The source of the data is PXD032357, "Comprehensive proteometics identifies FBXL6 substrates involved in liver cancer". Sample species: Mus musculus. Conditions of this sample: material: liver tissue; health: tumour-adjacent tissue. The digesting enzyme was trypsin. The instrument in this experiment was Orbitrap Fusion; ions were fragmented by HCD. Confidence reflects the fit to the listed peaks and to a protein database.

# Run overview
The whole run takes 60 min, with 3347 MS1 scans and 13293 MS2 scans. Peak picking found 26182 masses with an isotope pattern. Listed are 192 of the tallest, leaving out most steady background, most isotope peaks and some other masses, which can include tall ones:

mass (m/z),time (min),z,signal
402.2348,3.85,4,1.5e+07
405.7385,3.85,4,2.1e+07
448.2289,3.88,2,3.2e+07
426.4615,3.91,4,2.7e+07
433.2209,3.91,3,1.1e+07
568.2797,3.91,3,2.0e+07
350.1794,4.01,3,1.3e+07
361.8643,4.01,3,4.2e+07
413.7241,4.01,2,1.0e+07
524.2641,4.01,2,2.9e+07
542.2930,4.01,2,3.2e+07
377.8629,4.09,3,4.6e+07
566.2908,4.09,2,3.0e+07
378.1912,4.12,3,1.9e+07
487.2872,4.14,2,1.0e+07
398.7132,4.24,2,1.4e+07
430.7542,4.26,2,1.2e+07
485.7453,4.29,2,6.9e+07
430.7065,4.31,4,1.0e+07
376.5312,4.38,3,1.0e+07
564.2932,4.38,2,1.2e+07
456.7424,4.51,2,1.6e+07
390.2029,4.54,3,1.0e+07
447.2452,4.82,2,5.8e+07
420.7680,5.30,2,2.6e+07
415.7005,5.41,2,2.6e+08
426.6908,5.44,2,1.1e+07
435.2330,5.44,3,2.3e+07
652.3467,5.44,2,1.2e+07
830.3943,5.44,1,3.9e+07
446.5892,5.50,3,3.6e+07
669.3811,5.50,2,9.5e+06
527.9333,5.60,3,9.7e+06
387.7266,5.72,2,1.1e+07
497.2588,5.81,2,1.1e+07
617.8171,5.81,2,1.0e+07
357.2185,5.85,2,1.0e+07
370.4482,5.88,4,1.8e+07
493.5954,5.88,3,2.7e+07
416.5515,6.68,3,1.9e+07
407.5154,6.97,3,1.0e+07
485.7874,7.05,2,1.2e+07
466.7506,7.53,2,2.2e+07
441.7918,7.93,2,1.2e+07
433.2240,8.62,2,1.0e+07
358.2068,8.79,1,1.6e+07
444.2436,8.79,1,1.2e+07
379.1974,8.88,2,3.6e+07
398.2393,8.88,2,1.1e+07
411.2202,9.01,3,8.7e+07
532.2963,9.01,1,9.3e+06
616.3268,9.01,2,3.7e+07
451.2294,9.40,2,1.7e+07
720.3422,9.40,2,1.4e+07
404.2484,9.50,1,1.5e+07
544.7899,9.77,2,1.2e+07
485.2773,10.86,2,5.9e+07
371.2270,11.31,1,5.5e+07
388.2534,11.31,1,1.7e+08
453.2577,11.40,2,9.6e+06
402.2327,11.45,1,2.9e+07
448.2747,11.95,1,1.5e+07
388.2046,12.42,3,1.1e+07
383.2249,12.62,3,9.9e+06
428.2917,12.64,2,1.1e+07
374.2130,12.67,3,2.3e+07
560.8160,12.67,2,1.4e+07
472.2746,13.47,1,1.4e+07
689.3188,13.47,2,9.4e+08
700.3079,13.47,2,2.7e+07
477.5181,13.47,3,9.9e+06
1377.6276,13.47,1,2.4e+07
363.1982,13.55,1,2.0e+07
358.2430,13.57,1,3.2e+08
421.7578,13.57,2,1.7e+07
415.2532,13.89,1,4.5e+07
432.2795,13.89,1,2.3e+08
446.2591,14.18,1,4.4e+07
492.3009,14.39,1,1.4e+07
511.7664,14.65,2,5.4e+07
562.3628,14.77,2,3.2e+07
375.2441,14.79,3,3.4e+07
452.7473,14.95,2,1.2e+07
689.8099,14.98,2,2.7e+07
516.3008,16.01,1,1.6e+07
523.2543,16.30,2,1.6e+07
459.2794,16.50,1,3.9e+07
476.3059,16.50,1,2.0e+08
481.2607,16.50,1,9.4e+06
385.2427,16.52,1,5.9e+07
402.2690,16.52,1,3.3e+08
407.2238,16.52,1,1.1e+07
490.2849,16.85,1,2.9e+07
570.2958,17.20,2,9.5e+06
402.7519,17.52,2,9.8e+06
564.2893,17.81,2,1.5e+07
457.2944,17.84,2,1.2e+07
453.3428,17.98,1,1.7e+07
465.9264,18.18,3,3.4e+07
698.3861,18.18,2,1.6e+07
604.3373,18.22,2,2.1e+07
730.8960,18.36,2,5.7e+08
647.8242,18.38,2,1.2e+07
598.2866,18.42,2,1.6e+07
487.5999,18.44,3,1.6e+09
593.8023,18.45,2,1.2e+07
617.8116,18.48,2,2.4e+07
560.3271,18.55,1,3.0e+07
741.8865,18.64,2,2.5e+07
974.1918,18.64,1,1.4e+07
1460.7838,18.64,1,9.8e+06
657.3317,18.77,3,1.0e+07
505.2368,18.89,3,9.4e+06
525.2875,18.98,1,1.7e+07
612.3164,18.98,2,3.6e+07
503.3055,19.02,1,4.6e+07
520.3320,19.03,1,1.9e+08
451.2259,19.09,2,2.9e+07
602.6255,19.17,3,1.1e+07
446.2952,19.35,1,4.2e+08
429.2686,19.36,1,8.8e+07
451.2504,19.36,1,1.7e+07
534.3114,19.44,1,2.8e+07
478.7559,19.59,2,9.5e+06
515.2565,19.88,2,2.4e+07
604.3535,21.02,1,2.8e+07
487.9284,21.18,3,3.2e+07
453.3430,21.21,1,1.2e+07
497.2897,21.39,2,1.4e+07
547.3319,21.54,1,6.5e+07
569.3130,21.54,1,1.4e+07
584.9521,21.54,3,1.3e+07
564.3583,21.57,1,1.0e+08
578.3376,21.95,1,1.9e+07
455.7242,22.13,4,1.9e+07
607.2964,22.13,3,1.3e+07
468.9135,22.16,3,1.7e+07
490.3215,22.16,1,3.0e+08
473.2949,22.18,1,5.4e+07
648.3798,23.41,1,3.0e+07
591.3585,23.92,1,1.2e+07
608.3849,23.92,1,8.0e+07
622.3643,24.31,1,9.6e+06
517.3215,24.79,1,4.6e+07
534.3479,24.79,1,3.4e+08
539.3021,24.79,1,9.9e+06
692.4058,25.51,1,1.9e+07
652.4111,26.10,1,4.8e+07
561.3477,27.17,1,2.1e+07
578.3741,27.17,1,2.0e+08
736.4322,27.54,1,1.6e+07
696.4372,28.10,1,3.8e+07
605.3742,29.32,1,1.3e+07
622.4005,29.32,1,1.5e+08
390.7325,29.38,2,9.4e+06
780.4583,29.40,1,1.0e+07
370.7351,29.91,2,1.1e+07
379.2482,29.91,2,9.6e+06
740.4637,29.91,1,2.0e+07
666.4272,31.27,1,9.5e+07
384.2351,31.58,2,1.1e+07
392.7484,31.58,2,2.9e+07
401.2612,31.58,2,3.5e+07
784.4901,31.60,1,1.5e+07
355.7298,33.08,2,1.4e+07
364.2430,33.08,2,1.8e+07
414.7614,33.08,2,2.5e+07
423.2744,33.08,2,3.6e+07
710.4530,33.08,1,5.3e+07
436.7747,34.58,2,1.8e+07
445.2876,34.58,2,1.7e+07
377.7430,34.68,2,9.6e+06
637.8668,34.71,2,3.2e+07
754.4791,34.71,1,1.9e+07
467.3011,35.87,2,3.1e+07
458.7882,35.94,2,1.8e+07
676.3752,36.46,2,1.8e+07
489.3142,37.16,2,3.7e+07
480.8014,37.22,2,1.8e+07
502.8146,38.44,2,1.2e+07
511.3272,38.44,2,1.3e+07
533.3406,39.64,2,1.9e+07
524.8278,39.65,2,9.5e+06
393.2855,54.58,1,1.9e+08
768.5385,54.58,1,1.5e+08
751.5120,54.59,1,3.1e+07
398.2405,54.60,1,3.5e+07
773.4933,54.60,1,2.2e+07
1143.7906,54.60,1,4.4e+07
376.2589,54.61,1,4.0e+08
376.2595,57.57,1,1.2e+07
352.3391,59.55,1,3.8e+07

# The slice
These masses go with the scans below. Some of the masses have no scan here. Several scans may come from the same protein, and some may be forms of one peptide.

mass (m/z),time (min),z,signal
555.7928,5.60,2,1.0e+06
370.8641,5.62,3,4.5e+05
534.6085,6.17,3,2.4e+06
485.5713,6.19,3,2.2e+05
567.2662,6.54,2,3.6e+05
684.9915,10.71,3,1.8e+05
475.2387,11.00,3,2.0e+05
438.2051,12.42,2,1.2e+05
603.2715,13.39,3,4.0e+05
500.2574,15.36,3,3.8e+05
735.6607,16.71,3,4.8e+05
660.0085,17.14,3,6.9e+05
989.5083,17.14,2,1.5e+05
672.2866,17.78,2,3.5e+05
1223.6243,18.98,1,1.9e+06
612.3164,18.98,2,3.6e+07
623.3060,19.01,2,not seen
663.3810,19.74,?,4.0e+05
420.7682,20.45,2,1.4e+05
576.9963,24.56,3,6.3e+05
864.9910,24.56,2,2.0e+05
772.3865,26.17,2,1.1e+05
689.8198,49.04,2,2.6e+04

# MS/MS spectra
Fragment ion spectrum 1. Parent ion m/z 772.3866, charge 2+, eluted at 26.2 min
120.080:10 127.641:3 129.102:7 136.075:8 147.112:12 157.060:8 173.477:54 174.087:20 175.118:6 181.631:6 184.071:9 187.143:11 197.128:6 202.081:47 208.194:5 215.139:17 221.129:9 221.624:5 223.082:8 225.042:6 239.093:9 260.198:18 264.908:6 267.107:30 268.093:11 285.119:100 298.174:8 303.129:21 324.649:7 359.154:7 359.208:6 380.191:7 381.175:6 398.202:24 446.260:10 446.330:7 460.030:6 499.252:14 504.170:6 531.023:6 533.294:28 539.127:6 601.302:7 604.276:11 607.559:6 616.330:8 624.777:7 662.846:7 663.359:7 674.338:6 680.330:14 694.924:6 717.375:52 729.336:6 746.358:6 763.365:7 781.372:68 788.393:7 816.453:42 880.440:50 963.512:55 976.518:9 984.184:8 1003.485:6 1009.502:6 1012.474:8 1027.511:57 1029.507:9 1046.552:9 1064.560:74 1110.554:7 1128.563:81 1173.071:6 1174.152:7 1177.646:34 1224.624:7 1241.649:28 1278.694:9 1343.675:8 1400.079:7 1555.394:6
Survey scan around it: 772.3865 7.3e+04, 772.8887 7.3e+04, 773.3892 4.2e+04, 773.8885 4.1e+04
Best match: NSTLTFVTM(+15.99)SGELK (confidence 0.99)
Identified fragments:
imm F: 120.080
y1-H2O: 129.102
y1: 147.112
a2: 174.087
b2-H2O: 184.071
int(TL-CO): 187.143
int(TL-H2O): 197.128
b2: 202.081
int(TL): 215.139
y2: 260.198
b3-H2O: 285.119
b3: 303.129
b4-H2O: 398.202
y4: 446.260
b5-H2O: 499.252
y5: 533.294
y6-CH4SO: 616.330
y12-H2O(2+): 662.846
y6: 680.330
y7-CH4SO: 717.375
b7-NH3: 746.358
y7-H2O: 763.365
y7: 781.372
y8: 880.440
y9-CH4SO: 963.512
y9-H2O: 1009.502
y9: 1027.511
y10-CH4SO: 1064.560
y10-H2O: 1110.554
y10: 1128.563
y11-CH4SO: 1177.646
y11-NH3: 1224.624
y11: 1241.649
y12-CH4SO: 1278.694

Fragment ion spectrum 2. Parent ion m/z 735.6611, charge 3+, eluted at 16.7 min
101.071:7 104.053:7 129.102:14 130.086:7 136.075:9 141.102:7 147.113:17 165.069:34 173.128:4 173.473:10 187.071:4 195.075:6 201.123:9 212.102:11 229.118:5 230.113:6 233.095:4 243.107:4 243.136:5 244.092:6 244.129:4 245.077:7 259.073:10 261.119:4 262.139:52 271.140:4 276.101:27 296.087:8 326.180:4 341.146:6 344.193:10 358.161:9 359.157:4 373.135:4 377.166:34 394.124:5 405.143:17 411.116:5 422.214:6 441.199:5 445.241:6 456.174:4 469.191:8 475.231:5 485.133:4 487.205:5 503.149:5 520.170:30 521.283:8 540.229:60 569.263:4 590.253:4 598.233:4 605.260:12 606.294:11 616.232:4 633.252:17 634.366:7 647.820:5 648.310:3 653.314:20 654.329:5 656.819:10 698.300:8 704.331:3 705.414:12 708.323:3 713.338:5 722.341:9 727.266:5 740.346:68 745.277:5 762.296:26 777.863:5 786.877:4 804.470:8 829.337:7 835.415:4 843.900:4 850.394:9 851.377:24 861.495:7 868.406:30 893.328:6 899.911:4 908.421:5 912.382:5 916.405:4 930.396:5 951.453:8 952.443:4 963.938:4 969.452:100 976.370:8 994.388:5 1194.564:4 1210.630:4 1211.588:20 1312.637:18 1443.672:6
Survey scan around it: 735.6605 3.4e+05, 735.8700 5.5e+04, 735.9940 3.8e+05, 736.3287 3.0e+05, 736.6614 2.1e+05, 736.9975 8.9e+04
Best match: M(+15.99)QEDIEMTK(+114.04)TQSIYDDK (confidence 0.99)
Identified fragments:
imm Q: 101.071
imm M: 104.053
y1-H2O: 129.102
y1-NH3: 130.086
imm Y: 136.075
y1: 147.113
int(SI-CO): 173.128
int(SI): 201.123
b2-CH4SO: 212.102
int(DI): 229.118
int(TQ): 230.113
int(MT): 233.095
y2-H2O: 244.129
int(ED): 245.077
b2-NH3: 259.073
y2: 262.139
b2: 276.101
int(TK(+114.04)-H2O): 326.180
b3-CH4SO: 341.146
int(TK(+114.04)): 344.193
int(EDI): 358.161
y3-H2O: 359.157
int(QED): 373.135
y3: 377.166
int(YDD): 394.124
b3: 405.143
int(TK(+114.04)T): 445.241
b4-CH4SO: 456.174
int(MTK(+114.04)): 475.231
int(EDIE): 487.205
b4-NH3: 503.149
b4: 520.170
y4: 540.229
a5: 605.260
y9(2+): 606.294
b5-NH3: 616.232
b5: 633.252
y10-H2O(2+): 647.820
y10-NH3(2+): 648.310
y5: 653.314
y10(2+): 656.819
b6-CH4SO: 698.300
y11-H2O(2+): 713.338
y11(2+): 722.341
y6: 740.346
b6-NH3: 745.277
b6: 762.296
y12-H2O(2+): 777.863
b7-CH4SO: 829.337
y7-H2O: 850.394
y7-NH3: 851.377
y7: 868.406
b7: 893.328
y8: 969.452
b8-H2O: 976.370
b8: 994.388
y9-NH3: 1194.564
y9: 1211.588
y10: 1312.637
y11: 1443.672

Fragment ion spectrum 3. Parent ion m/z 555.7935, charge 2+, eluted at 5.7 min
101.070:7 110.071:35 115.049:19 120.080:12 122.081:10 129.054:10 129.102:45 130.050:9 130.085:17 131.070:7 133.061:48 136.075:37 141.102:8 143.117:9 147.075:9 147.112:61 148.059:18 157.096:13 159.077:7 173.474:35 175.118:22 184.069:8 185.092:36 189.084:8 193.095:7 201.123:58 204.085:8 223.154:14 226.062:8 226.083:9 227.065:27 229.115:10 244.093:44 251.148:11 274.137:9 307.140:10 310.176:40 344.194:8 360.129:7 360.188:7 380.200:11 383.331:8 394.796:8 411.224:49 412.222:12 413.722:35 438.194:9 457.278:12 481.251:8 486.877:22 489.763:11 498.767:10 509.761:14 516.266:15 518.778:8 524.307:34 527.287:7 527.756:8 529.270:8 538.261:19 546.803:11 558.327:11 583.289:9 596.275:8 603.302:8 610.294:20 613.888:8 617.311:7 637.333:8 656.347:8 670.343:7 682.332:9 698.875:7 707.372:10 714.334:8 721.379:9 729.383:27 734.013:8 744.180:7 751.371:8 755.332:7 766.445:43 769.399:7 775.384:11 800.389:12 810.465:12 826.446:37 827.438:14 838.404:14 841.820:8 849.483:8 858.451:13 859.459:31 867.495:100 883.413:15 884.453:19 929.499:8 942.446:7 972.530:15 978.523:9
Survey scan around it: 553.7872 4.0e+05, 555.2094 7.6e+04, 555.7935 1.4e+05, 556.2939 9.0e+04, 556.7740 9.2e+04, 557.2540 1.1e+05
Best match: DQTK(+114.04)ITYK (confidence 0.99)
Identified fragments:
imm Q: 101.070
y1-H2O: 129.102
y1-NH3: 130.085
imm Y: 136.075
y1: 147.112
b2-H2O: 226.083
b2-NH3: 227.065
b2: 244.093
y2: 310.176
y3: 411.224
int(TK(+114.04)I): 457.278
y7-NH3(2+): 489.763
y4: 524.307
int(TK(+114.04)IT): 558.327
y5: 766.445
y6-H2O: 849.483
y6: 867.495
y7-NH3: 978.523

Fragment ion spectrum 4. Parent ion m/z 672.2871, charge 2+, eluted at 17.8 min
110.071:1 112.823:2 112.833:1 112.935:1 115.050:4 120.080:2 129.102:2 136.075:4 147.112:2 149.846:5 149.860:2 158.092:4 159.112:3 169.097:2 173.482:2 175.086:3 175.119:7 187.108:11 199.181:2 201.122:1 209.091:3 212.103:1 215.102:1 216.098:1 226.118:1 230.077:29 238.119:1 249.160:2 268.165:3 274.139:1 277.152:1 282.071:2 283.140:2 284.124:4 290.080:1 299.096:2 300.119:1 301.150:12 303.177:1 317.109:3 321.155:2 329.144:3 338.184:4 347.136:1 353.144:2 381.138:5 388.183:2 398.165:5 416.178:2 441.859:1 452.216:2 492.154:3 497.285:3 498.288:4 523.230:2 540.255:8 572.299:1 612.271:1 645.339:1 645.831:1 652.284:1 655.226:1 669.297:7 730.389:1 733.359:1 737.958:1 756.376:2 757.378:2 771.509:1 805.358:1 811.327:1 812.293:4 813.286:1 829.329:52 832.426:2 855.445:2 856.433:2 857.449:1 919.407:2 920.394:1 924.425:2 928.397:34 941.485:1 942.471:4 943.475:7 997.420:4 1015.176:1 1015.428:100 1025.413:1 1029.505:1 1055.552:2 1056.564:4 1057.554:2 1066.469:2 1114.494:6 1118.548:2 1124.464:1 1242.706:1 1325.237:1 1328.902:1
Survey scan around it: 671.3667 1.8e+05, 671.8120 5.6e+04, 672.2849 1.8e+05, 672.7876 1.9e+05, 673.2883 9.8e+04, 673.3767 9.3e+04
Best match: GGDVSVC(+57.02)EW(+15.99)YR (confidence 0.90)
Identified fragments:
b2: 115.050
imm Y: 136.075
y1-NH3: 158.092
int(VS-CO): 159.112
int(VS-H2O): 169.097
y1: 175.119
int(VS): 187.108
int(DV): 215.102
b3: 230.077
int(C(+57.02)E): 290.080
a4: 301.150
y2-NH3: 321.155
b4: 329.144
y2: 338.184
int(SVC(+57.02)): 347.136
a5: 388.183
b5-H2O: 398.165
b5: 416.178
int(C(+57.02)EW(+15.99)): 492.154
y3-NH3: 523.230
y3: 540.255
y4: 669.297
y5: 829.329
y6: 928.397
y7-H2O: 997.420
y7: 1015.428
y8: 1114.494

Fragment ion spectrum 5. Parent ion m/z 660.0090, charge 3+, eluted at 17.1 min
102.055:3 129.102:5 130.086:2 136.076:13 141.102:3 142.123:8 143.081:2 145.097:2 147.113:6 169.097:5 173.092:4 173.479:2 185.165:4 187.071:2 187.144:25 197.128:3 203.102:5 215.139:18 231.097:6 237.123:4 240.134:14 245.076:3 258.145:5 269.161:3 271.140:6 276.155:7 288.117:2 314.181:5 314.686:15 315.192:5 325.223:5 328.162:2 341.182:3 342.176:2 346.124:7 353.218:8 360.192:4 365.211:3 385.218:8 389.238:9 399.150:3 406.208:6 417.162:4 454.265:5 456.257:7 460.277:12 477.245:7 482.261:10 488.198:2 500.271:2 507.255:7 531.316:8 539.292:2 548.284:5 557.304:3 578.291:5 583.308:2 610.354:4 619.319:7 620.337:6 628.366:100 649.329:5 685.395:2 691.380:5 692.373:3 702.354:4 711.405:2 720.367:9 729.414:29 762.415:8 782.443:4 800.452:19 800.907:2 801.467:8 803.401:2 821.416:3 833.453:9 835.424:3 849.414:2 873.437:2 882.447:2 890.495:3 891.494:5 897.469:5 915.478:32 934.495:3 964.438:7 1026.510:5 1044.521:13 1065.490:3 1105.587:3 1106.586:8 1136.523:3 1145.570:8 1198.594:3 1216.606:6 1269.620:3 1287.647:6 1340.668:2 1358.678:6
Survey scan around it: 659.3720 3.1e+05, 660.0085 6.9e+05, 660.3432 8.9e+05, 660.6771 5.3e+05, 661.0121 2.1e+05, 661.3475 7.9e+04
Best match: ITYK(+114.04)AAATEDATPAALEK (confidence 0.99)
Identified fragments:
imm E: 102.055
y1-H2O: 129.102
y1-NH3: 130.086
imm Y: 136.076
int(PA-CO): 141.102
int(AA): 143.081
int(AT-CO): 145.097
y1: 147.113
int(PA): 169.097
int(AT): 173.092
int(DA): 187.071
a2: 187.144
b2-H2O: 197.128
int(TE-CO): 203.102
b2: 215.139
int(TE): 231.097
int(PAA): 240.134
int(ED): 245.076
y2-H2O: 258.145
y2: 276.155
int(DAT): 288.117
int(K(+114.04)A): 314.181
y6(2+): 314.686
int(ATPA): 341.182
int(TED): 346.124
int(PAAL): 353.218
b3-H2O: 360.192
y7(2+): 365.211
int(K(+114.04)AA): 385.218
y3: 389.238
int(YK(+114.04)): 406.208
int(ATED): 417.162
int(K(+114.04)AAA): 456.257
y4: 460.277
int(YK(+114.04)A): 477.245
int(PAALE): 482.261
int(TYK(+114.04)): 507.255
y5: 531.316
int(YK(+114.04)AA): 548.284
int(TYK(+114.04)A): 578.291
y6-H2O: 610.354
b4: 620.337
y6: 628.366
b5: 691.380
y7-H2O: 711.405
y7: 729.414
b6: 762.415
y8-H2O: 782.443
y8: 800.452
y15(2+): 800.907
b7: 833.453
y16-H2O(2+): 873.437
y16(2+): 882.447
y9-H2O: 897.469
y9: 915.478
b8: 934.495
y10-H2O: 1026.510
y10: 1044.521
y11: 1145.570
y12-H2O: 1198.594
y12: 1216.606
y13: 1287.647
y14-H2O: 1340.668
y14: 1358.678

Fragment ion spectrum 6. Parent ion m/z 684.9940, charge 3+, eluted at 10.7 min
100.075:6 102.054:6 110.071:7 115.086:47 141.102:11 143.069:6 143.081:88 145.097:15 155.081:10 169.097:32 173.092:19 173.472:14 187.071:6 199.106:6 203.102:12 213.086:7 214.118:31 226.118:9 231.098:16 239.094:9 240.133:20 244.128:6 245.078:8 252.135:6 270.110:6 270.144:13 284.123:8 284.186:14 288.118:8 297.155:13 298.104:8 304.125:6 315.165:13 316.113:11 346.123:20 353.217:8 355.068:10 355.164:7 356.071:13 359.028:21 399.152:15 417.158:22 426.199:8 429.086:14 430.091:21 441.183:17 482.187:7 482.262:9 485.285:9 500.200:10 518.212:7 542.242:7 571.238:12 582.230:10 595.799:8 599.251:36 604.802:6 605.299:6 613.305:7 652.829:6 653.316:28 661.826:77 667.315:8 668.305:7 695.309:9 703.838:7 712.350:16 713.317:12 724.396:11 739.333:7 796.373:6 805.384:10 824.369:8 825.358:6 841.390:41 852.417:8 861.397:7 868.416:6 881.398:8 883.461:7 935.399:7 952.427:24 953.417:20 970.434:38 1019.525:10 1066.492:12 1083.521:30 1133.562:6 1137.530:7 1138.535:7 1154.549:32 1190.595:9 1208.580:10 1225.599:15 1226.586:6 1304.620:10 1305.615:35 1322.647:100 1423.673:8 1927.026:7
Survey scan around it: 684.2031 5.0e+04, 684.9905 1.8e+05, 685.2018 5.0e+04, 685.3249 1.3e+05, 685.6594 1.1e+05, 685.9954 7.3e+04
Best match: AAATEDATPAALEK(+114.04)GTHNGN (confidence 0.90)
Identified fragments:
imm E: 102.054
imm H: 110.071
a2: 115.086
int(PA-CO): 141.102
b2: 143.081
int(AT-CO): 145.097
int(AT-H2O): 155.081
int(PA): 169.097
int(AT): 173.092
int(DA): 187.071
int(TP): 199.106
int(TE-CO): 203.102
int(TE-H2O): 213.086
b3: 214.118
int(AAT-H2O): 226.118
int(TE): 231.098
int(PAA): 240.133
int(AAT): 244.128
int(ED): 245.078
int(ATP-H2O): 252.135
int(DAT-H2O): 270.110
int(ATP): 270.144
int(DAT): 288.118
b4-H2O: 297.155
int(EDA-H2O): 298.104
y3: 304.125
b4: 315.165
int(EDA): 316.113
int(TED): 346.123
int(PAAL): 353.217
int(ATED): 417.158
b5-H2O: 426.199
y4: 441.183
int(PAALE): 482.262
y6-NH3: 582.230
y6: 599.251
y11(2+): 613.305
y12-H2O(2+): 652.829
y12-NH3(2+): 653.316
y12(2+): 661.826
y13-NH3(2+): 703.838
y13(2+): 712.350
b8-H2O: 713.317
int(PAALEK(+114.04)): 724.396
y15-H2O(2+): 796.373
y15(2+): 805.384
y7-NH3: 824.369
y7: 841.390
y16-NH3(2+): 861.397
b10-H2O: 881.398
b11-H2O: 952.427
y8-NH3: 953.417
b11: 970.434
y9-NH3: 1066.492
b12: 1083.521
y10-NH3: 1137.530
y10-NH3+i: 1138.535
y10: 1154.549
y11-NH3: 1208.580
y11: 1225.599
y12-H2O: 1304.620
y12-NH3: 1305.615
y12: 1322.647
y13: 1423.673

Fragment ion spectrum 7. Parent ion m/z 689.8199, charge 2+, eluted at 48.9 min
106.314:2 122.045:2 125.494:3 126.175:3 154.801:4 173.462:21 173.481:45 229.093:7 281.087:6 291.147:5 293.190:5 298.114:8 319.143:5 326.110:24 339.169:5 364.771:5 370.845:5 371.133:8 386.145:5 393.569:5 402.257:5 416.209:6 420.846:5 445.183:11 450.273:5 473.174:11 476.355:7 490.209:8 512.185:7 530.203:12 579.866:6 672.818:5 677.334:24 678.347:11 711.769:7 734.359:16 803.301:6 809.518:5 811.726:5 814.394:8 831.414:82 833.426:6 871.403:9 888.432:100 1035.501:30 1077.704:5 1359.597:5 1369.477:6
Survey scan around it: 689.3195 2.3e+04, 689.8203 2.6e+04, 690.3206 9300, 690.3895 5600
Best match: no peptide assigned
Part of the spectrum fits: GGGGNFGPGPGSNFR/2 at m/z 689.32, with b4 229.093, y6 677.334, y7 734.359, y8 831.414, y9 888.432, y10 1035.501

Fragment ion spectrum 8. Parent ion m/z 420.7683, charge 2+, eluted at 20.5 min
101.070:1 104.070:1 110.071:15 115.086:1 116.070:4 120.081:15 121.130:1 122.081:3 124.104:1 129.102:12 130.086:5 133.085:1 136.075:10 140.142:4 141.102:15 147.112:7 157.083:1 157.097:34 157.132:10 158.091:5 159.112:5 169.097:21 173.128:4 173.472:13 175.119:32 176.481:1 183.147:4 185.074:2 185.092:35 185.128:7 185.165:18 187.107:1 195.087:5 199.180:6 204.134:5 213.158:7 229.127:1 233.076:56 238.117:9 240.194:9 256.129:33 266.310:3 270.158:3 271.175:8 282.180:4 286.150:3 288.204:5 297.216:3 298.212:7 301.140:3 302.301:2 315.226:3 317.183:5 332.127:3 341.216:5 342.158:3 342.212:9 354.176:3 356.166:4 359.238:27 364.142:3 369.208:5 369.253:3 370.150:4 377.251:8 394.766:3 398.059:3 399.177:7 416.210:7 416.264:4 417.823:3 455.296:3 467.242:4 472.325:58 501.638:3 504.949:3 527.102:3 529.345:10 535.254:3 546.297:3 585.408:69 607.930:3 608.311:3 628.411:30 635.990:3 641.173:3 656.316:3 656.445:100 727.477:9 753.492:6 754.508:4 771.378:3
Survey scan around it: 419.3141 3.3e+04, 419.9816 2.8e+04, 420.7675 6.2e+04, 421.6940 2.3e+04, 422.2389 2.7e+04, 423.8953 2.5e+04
Best match: SPALIALR (confidence 0.99)
Identified fragments:
int(PA-CO): 141.102
a2: 157.097
int(AL-CO): 157.132
y1-NH3: 158.091
int(PA): 169.097
y1: 175.119
b2: 185.092
int(AL): 185.128
b3-H2O: 238.117
b3: 256.129
y2-NH3: 271.175
int(PAL): 282.180
y2: 288.204
int(ALI): 298.212
a4: 341.216
y3-NH3: 342.212
y3: 359.238
b4: 369.208
y7(2+): 377.251
y4-NH3: 455.296
y4: 472.325
y5: 585.408
y6: 656.445
y7: 753.492

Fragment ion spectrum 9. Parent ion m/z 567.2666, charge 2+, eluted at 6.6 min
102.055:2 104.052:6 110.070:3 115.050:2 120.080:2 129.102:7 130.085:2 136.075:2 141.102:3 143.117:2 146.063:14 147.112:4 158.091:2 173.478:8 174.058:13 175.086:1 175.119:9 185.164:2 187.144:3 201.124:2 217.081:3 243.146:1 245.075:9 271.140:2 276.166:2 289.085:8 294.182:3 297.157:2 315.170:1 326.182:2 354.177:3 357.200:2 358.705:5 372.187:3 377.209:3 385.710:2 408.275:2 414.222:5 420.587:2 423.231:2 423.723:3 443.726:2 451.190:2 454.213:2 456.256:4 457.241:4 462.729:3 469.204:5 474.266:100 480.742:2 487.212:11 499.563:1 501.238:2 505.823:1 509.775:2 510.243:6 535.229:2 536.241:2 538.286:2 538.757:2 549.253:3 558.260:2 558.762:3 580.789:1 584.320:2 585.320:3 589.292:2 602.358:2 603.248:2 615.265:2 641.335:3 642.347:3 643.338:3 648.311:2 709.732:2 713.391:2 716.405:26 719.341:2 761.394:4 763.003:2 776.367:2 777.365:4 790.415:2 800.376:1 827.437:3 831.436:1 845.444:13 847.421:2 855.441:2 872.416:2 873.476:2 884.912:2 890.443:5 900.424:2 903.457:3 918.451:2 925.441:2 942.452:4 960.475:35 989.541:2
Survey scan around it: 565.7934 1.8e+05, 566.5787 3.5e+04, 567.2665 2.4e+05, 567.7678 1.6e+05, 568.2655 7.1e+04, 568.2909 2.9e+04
Best match: (+42.01)-MDEK(+114.04)PTTR (confidence 0.99)
Identified fragments:
imm E: 102.055
imm M: 104.052
a1: 146.063
y1-NH3: 158.091
b1: 174.058
y1: 175.119
int(DE-CO): 217.081
int(DE): 245.075
y2: 276.166
b2: 289.085
int(EK(+114.04)-H2O): 354.177
y5(2+): 358.705
int(EK(+114.04)): 372.187
y3: 377.209
y6-H2O(2+): 414.222
y6(2+): 423.231
y4-H2O: 456.256
y4-NH3: 457.241
int(DEK(+114.04)-H2O): 469.204
y4: 474.266
y7(2+): 480.742
int(DEK(+114.04)): 487.212
precursor-H2O(2+): 558.260
y5: 716.405
y6-H2O: 827.437
y6: 845.444
y7: 960.475

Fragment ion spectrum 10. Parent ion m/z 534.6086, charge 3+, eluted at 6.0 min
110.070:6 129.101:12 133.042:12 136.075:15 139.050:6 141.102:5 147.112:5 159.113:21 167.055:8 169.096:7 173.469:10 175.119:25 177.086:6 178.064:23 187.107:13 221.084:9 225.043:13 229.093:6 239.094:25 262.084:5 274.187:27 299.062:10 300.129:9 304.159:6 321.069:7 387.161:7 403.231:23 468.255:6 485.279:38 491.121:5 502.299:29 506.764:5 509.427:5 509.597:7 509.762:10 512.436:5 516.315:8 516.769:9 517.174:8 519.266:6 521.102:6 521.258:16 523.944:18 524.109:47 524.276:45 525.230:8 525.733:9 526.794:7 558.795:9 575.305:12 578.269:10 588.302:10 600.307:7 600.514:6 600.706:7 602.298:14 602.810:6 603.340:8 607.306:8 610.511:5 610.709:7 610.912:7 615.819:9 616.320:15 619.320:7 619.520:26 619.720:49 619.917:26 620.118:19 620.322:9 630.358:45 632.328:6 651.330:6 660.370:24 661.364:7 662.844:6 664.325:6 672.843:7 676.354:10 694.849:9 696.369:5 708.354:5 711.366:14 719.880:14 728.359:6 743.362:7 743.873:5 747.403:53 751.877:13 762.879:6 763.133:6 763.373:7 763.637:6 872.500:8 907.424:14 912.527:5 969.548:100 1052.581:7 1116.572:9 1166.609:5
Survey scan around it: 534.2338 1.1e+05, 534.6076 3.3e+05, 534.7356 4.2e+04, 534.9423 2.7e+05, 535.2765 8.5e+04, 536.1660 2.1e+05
Best match: VSANNM(+15.99)PK(+114.04)QVEVR (confidence 0.99)
Identified fragments:
a2: 159.113
b2-H2O: 169.096
y1: 175.119
b2: 187.107
y2: 274.187
int(ANN): 300.129
int(SANN): 387.161
y3: 403.231
int(PK(+114.04)Q): 468.255
y7(2+): 485.279
y4: 502.299
y8-CH4SO(2+): 526.794
y8(2+): 558.795
b10(2+): 600.307
y9-NH3(2+): 607.306
y9(2+): 615.819
y5: 630.358
y10-NH3(2+): 664.325
y10(2+): 672.843
y11-CH4SO(2+): 676.354
int(PK(+114.04)QVE): 696.369
y11(2+): 708.354
y12-NH3(2+): 743.362
y12(2+): 751.877
y6: 872.500
y7: 969.548
y8-CH4SO: 1052.581
y8: 1116.572

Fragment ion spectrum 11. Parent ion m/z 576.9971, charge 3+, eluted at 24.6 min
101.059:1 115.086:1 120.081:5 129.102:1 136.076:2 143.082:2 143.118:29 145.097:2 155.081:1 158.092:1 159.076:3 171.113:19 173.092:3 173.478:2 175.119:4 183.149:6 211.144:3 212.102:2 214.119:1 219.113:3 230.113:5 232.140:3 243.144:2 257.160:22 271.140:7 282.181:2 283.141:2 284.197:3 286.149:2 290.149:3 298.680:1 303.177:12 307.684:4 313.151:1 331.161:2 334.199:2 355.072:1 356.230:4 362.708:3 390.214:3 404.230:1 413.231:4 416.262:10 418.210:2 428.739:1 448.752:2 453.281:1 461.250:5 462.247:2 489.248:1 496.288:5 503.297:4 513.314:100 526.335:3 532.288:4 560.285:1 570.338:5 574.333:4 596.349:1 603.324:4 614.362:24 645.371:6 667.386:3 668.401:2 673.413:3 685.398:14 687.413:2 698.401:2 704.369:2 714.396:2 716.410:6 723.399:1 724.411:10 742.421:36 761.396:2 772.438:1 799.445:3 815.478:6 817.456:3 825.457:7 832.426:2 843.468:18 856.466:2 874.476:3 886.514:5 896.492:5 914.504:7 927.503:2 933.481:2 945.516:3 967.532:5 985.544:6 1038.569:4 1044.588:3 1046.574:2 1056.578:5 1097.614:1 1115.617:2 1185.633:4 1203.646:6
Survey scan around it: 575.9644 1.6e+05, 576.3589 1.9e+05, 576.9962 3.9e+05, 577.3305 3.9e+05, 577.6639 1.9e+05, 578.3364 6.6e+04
Best match: AVLK(+114.04)FAAATGATPIAGR (confidence 0.99)
Identified fragments:
int(AA-CO): 115.086
imm F: 120.081
int(AA): 143.082
a2: 143.118
int(AT-CO): 145.097
int(AT-H2O): 155.081
y1-NH3: 158.092
int(TG): 159.076
b2: 171.113
int(AT): 173.092
y1: 175.119
int(PI-CO): 183.149
int(PI): 211.144
int(ATG-H2O): 212.102
int(AAA): 214.119
int(FA): 219.113
int(ATG): 230.113
y2: 232.140
y5(2+): 257.160
int(PIA): 282.181
b3: 284.197
y3-NH3: 286.149
int(FAA): 290.149
y6-H2O(2+): 298.680
y3: 303.177
y6(2+): 307.684
int(TGAT): 331.161
y7-H2O(2+): 334.199
int(LK(+114.04)): 356.230
y8-H2O(2+): 362.708
int(K(+114.04)F): 390.214
y9-H2O(2+): 413.231
y4: 416.262
y10-H2O(2+): 448.752
int(K(+114.04)FA): 461.250
y5-NH3: 496.288
int(LK(+114.04)F): 503.297
y5: 513.314
b4: 526.335
int(K(+114.04)FAA): 532.288
int(LK(+114.04)FA): 574.333
y6-H2O: 596.349
y6: 614.362
y7-H2O: 667.386
y7: 685.398
y14-H2O(2+): 714.396
y14(2+): 723.399
y8-H2O: 724.411
y8: 742.421
b7: 815.478
y9-H2O: 825.457
y9: 843.468
b8: 886.514
y10-H2O: 896.492
y10: 914.504
y11-H2O: 967.532
y11: 985.544
y12-H2O: 1038.569
b10: 1044.588
y12: 1056.578
b11-H2O: 1097.614
b11: 1115.617
y13-H2O: 1185.633
y13: 1203.646

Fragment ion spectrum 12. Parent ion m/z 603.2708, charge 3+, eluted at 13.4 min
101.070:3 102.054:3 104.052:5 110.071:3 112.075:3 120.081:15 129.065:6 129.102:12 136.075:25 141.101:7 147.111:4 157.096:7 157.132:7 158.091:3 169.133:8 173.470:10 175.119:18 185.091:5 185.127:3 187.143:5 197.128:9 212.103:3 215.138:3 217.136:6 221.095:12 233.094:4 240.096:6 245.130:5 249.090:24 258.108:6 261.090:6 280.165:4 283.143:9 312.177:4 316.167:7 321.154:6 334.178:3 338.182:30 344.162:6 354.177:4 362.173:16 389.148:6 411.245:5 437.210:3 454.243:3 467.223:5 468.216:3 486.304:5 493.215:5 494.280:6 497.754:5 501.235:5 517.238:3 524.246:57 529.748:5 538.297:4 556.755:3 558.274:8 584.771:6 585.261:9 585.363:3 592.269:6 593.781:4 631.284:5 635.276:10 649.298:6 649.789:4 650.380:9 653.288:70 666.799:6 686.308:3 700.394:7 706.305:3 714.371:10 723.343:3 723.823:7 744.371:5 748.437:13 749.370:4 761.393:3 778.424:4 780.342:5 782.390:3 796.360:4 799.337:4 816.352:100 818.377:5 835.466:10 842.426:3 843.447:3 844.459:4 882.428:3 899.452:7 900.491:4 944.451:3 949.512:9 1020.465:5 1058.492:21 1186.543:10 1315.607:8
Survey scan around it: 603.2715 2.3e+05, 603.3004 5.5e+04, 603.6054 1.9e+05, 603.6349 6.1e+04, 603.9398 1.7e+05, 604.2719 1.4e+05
Best match: M(+15.99)TIMEQK(+114.04)YEGEYR (confidence 0.99)
Identified fragments:
imm Q: 101.070
imm E: 102.054
imm M: 104.052
imm Y: 136.075
y1-NH3: 158.091
y1: 175.119
b2-CH4SO: 185.091
int(TI-CO): 187.143
int(TI-H2O): 197.128
int(TI): 215.138
int(IM-CO): 217.136
a2: 221.095
int(ME-CO): 233.094
int(EQ-H2O): 240.096
int(IM): 245.130
b2: 249.090
int(EQ): 258.108
int(ME): 261.090
y2-NH3: 321.154
a3: 334.178
y2: 338.182
b3-H2O: 344.162
b3: 362.173
int(MEQ): 389.148
y3: 467.223
b4: 493.215
y4: 524.246
y7(2+): 529.748
y8-H2O(2+): 584.771
y8-NH3(2+): 585.261
int(K(+114.04)YEG): 592.269
y8(2+): 593.781
int(MEQK(+114.04)): 631.284
y5-H2O: 635.276
y9-H2O(2+): 649.298
y9-NH3(2+): 649.789
y5: 653.288
y10(2+): 723.823
y6: 816.352
y7: 1058.492
y8: 1186.543

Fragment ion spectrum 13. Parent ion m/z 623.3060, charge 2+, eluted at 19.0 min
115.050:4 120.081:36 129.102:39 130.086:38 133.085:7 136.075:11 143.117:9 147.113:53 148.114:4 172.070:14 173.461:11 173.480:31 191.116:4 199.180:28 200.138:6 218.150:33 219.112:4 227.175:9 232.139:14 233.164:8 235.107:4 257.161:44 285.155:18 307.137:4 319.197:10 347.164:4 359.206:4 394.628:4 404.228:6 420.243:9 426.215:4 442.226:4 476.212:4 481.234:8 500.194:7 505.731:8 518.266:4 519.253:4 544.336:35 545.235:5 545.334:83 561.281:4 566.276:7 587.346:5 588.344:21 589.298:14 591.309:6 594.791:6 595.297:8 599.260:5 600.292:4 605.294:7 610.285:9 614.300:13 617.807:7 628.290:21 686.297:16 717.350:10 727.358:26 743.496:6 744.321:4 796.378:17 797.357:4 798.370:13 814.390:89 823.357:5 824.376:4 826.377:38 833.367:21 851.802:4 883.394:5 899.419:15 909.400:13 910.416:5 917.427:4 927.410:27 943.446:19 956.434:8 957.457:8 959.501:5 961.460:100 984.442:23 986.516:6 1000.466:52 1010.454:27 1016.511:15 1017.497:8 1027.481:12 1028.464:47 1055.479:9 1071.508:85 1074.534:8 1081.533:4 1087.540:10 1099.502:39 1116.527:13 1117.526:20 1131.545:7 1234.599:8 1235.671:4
Best match: GGGLFSVGETTAK with a sodium ion in place of a proton (+21.982 Da); the site is not settled (confidence 0.90)
Identified fragments:
b2: 115.050
imm F: 120.081
y1-H2O: 129.102
y1-NH3: 130.086
y1: 147.113
y1+i: 148.114
b3: 172.070
y2-H2O: 200.138
y2: 218.150
int(FS): 235.107
a4: 257.161
b4: 285.155
y3: 319.197
y4: 420.243
y9(2+): 481.234
b6: 519.253
y11(2+): 566.276
y12(2+): 594.791
y12(2+)+i: 595.297
y6-H2O: 610.285
precursor-H2O(2+): 614.300
y6: 628.290
y7: 727.358
y8-H2O: 796.378
y8-NH3: 797.357
a9: 798.370
y8: 814.390
b9: 826.377
a10: 899.419
b10-H2O: 909.400
b10: 927.410
y9-H2O: 943.446
y9: 961.460
a11: 1000.466
b11-H2O: 1010.454
b11: 1028.464
a12: 1071.508
y10: 1074.534
b12: 1099.502
y11: 1131.545

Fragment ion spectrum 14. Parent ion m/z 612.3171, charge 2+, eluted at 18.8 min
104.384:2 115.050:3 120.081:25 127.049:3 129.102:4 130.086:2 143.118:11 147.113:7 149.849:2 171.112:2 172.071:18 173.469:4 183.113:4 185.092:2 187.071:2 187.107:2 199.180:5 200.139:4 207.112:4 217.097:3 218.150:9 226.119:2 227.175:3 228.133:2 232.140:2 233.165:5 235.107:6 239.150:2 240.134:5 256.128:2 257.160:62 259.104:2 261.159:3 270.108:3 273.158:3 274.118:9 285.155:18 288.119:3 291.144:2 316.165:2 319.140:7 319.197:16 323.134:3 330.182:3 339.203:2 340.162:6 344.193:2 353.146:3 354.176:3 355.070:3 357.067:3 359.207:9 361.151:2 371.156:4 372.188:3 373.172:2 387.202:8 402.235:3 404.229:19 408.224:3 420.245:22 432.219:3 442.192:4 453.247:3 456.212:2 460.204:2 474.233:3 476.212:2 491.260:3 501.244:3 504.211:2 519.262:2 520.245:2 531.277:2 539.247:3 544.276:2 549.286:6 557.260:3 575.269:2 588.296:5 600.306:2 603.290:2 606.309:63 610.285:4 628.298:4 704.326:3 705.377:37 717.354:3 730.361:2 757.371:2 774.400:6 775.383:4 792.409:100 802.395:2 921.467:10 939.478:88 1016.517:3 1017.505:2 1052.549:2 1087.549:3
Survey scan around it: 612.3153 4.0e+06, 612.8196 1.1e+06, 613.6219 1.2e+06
Relative to scan 13, the neutral mass is about 21.98 Da lighter. Recurring here: scan 13's b2, b3, b4, y1, y2, y3 and y4. Moved by the same mass: that scan's y6 to 606.309, y7 to 705.377, y8 to 792.409, y9 to 939.478.
Best match: GGGLFSVGETTAK (confidence 0.99)
Identified fragments:
b2: 115.050
imm F: 120.081
y1-H2O: 129.102
y1-NH3: 130.086
int(GL-CO): 143.118
y1: 147.113
int(GL): 171.112
b3: 172.071
int(GE): 187.071
int(SV): 187.107
y2-H2O: 200.139
int(FS-CO): 207.112
int(FS-H2O): 217.097
y2: 218.150
int(GGL): 228.133
int(LF-CO): 233.165
int(FS): 235.107
a4: 257.160
int(LF): 261.159
int(GET-H2O): 270.108
b4: 285.155
int(GET): 288.119
y3: 319.197
int(SVGE): 373.172
y4-H2O: 402.235
a5: 404.229
y4: 420.245
b5: 432.219
b6-H2O: 501.244
y5-H2O: 531.277
y5: 549.286
y6-H2O: 588.296
y6: 606.309
y7: 705.377
y8-H2O: 774.400
y8-NH3: 775.383
y8: 792.409
y9-H2O: 921.467
y9: 939.478

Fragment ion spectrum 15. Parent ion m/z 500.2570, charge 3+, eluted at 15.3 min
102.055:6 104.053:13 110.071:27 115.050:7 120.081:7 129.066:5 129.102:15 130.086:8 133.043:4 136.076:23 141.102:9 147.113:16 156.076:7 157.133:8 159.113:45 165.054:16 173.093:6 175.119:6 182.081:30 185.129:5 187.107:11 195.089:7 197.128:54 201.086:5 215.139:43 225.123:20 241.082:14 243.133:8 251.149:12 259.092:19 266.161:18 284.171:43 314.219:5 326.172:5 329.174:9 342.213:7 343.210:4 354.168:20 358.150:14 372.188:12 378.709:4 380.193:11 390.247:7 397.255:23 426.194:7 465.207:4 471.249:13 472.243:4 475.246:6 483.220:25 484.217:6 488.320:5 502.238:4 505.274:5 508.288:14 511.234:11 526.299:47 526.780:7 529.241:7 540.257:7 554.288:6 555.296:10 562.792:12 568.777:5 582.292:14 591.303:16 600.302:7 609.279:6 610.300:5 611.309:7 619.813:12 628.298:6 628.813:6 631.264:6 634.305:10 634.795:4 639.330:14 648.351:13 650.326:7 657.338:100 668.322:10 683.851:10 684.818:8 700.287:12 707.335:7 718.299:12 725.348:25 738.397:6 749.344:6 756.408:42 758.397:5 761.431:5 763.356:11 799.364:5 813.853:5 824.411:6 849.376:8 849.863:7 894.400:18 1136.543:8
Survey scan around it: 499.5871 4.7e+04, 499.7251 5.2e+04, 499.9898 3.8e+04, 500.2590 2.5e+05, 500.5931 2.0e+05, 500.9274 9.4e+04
Best match: ELEEK(+114.04)VMELHK (confidence 0.99)
Identified fragments:
a1: 102.055
imm M: 104.053
imm H: 110.071
y1-H2O: 129.102
y1-NH3: 130.086
y1: 147.113
a2: 215.139
b2-H2O: 225.123
int(EE-H2O): 241.082
b2: 243.133
int(LH): 251.149
int(EE): 259.092
y2-H2O: 266.161
y2: 284.171
int(K(+114.04)V-CO): 314.219
y5(2+): 329.174
int(K(+114.04)V): 342.213
b3-H2O: 354.168
b5(2+): 372.188
y6(2+): 378.709
int(ELH): 380.193
y3: 397.255
y4-H2O: 508.288
int(MELH): 511.234
y4: 526.299
y8-H2O(2+): 555.296
int(EEK(+114.04)V): 600.302
y9-H2O(2+): 619.813
y9(2+): 628.813
y5-H2O: 639.330
y5: 657.338
b10-NH3(2+): 668.322
b5-H2O: 725.348
y6-H2O: 738.397
y6: 756.408
b6-H2O: 824.411

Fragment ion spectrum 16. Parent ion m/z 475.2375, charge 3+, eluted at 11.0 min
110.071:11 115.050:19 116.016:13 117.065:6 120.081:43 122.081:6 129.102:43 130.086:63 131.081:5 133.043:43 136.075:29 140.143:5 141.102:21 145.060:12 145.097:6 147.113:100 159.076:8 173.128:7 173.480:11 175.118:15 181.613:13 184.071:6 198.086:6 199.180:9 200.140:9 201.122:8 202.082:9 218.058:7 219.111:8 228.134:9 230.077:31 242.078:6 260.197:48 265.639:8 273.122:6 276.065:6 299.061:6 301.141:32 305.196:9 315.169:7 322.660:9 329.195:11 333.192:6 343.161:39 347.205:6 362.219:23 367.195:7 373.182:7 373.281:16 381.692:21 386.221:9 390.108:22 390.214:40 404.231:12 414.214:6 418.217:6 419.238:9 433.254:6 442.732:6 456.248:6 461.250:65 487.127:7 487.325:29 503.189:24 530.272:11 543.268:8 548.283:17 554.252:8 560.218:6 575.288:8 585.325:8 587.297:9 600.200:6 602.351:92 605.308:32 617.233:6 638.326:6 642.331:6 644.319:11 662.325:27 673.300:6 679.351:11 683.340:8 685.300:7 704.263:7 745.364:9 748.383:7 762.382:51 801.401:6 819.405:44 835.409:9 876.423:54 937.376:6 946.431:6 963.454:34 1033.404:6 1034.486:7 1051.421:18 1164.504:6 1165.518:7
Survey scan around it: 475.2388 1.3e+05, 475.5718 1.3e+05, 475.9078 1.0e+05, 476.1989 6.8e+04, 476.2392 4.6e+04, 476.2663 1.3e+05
Best match: K(+114.04)FASGGC(+57.02)DNLIK (confidence 0.99)
Identified fragments:
int(GG): 115.050
int(SG-CO): 117.065
imm F: 120.081
y1-H2O: 129.102
y1-NH3: 130.086
int(AS-CO): 131.081
imm C(cam): 133.043
int(SG): 145.060
y1: 147.113
int(AS): 159.076
int(SGG-H2O): 184.071
int(NL-CO): 200.140
int(SGG): 202.082
int(GC(+57.02)): 218.058
int(FA): 219.111
int(NL): 228.134
int(DN): 230.077
y2: 260.197
b4-H2O(2+): 265.639
int(ASGG): 273.122
int(C(+57.02)D): 276.065
b6-H2O(2+): 322.660
int(DNL): 343.161
a2: 362.219
b2-NH3: 373.182
y3: 373.281
y6(2+): 381.692
int(C(+57.02)DN): 390.108
b2: 390.214
a3: 433.254
int(DNLI): 456.248
b3: 461.250
y4: 487.325
int(C(+57.02)DNL): 503.189
b4-H2O: 530.272
b4: 548.283
y5-NH3: 585.325
b5-H2O: 587.297
y5: 602.351
b5: 605.308
b6-H2O: 644.319
b6: 662.325
y6: 762.382
y7: 819.405
y8: 876.423
b8: 937.376
y9-NH3: 946.431
y9: 963.454
y10: 1034.486
b9: 1051.421
b10: 1164.504
b10+i: 1165.518

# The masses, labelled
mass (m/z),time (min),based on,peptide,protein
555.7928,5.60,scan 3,DQTK(+114.04)ITYK,Slc10a1
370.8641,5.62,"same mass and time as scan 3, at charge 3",DQTK(+114.04)ITYK,Slc10a1
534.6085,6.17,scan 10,VSANNM(+15.99)PK(+114.04)QVEVR,Slc1a2 (or a close relative)
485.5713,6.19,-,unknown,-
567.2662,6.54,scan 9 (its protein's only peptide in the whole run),(+42.01)-MDEK(+114.04)PTTR,Slc17a2 (rests on one peptide)
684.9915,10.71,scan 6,AAATEDATPAALEK(+114.04)GTHNGN,Slc10a1
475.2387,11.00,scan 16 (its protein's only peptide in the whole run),K(+114.04)FASGGC(+57.02)DNLIK,Sec13 (rests on one peptide)
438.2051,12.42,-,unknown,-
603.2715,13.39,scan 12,M(+15.99)TIMEQK(+114.04)YEGEYR,Abcd3
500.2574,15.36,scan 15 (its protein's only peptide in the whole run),ELEEK(+114.04)VMELHK,Epb41 (rests on one peptide)
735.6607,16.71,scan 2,M(+15.99)QEDIEMTK(+114.04)TQSIYDDK,Slc1a2 (or a close relative)
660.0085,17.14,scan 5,ITYK(+114.04)AAATEDATPAALEK,Slc10a1
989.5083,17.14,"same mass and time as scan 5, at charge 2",ITYK(+114.04)AAATEDATPAALEK,Slc10a1
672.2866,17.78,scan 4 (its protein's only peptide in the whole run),GGDVSVC(+57.02)EW(+15.99)YR,Cox6b1 (rests on one peptide)
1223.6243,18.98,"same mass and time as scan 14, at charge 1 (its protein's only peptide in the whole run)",GGGLFSVGETTAK,Afg3l1 (rests on one peptide)
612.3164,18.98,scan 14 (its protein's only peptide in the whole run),GGGLFSVGETTAK,Afg3l1 (rests on one peptide)
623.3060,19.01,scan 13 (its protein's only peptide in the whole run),"GGGLFSVGETTAK and a sodium ion in place of a proton (+21.982 Da), position not fixed by the fragments",Afg3l1 (rests on one peptide)
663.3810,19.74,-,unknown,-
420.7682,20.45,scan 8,SPALIALR,Akr1c13
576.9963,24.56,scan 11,AVLK(+114.04)FAAATGATPIAGR,Rpsa
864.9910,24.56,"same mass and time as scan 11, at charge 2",AVLK(+114.04)FAAATGATPIAGR,Rpsa
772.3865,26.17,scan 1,NSTLTFVTM(+15.99)SGELK,Pbld2 (or a close relative)
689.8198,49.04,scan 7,unknown,-

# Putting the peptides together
- Scans 2 and 10: 2 peptides of Isoform Glt-1A of Excitatory amino acid transporter 2 (Slc1a2, P43006-2). These scans cover residues 2-14 and 506-522 of its 569 residues. Each could also come from a close relative.
- Scans 3, 5 and 6: 3 peptides of Hepatic sodium/bile acid cotransporter (Slc10a1, O08705). These scans cover residues 315-342 of its 362 residues.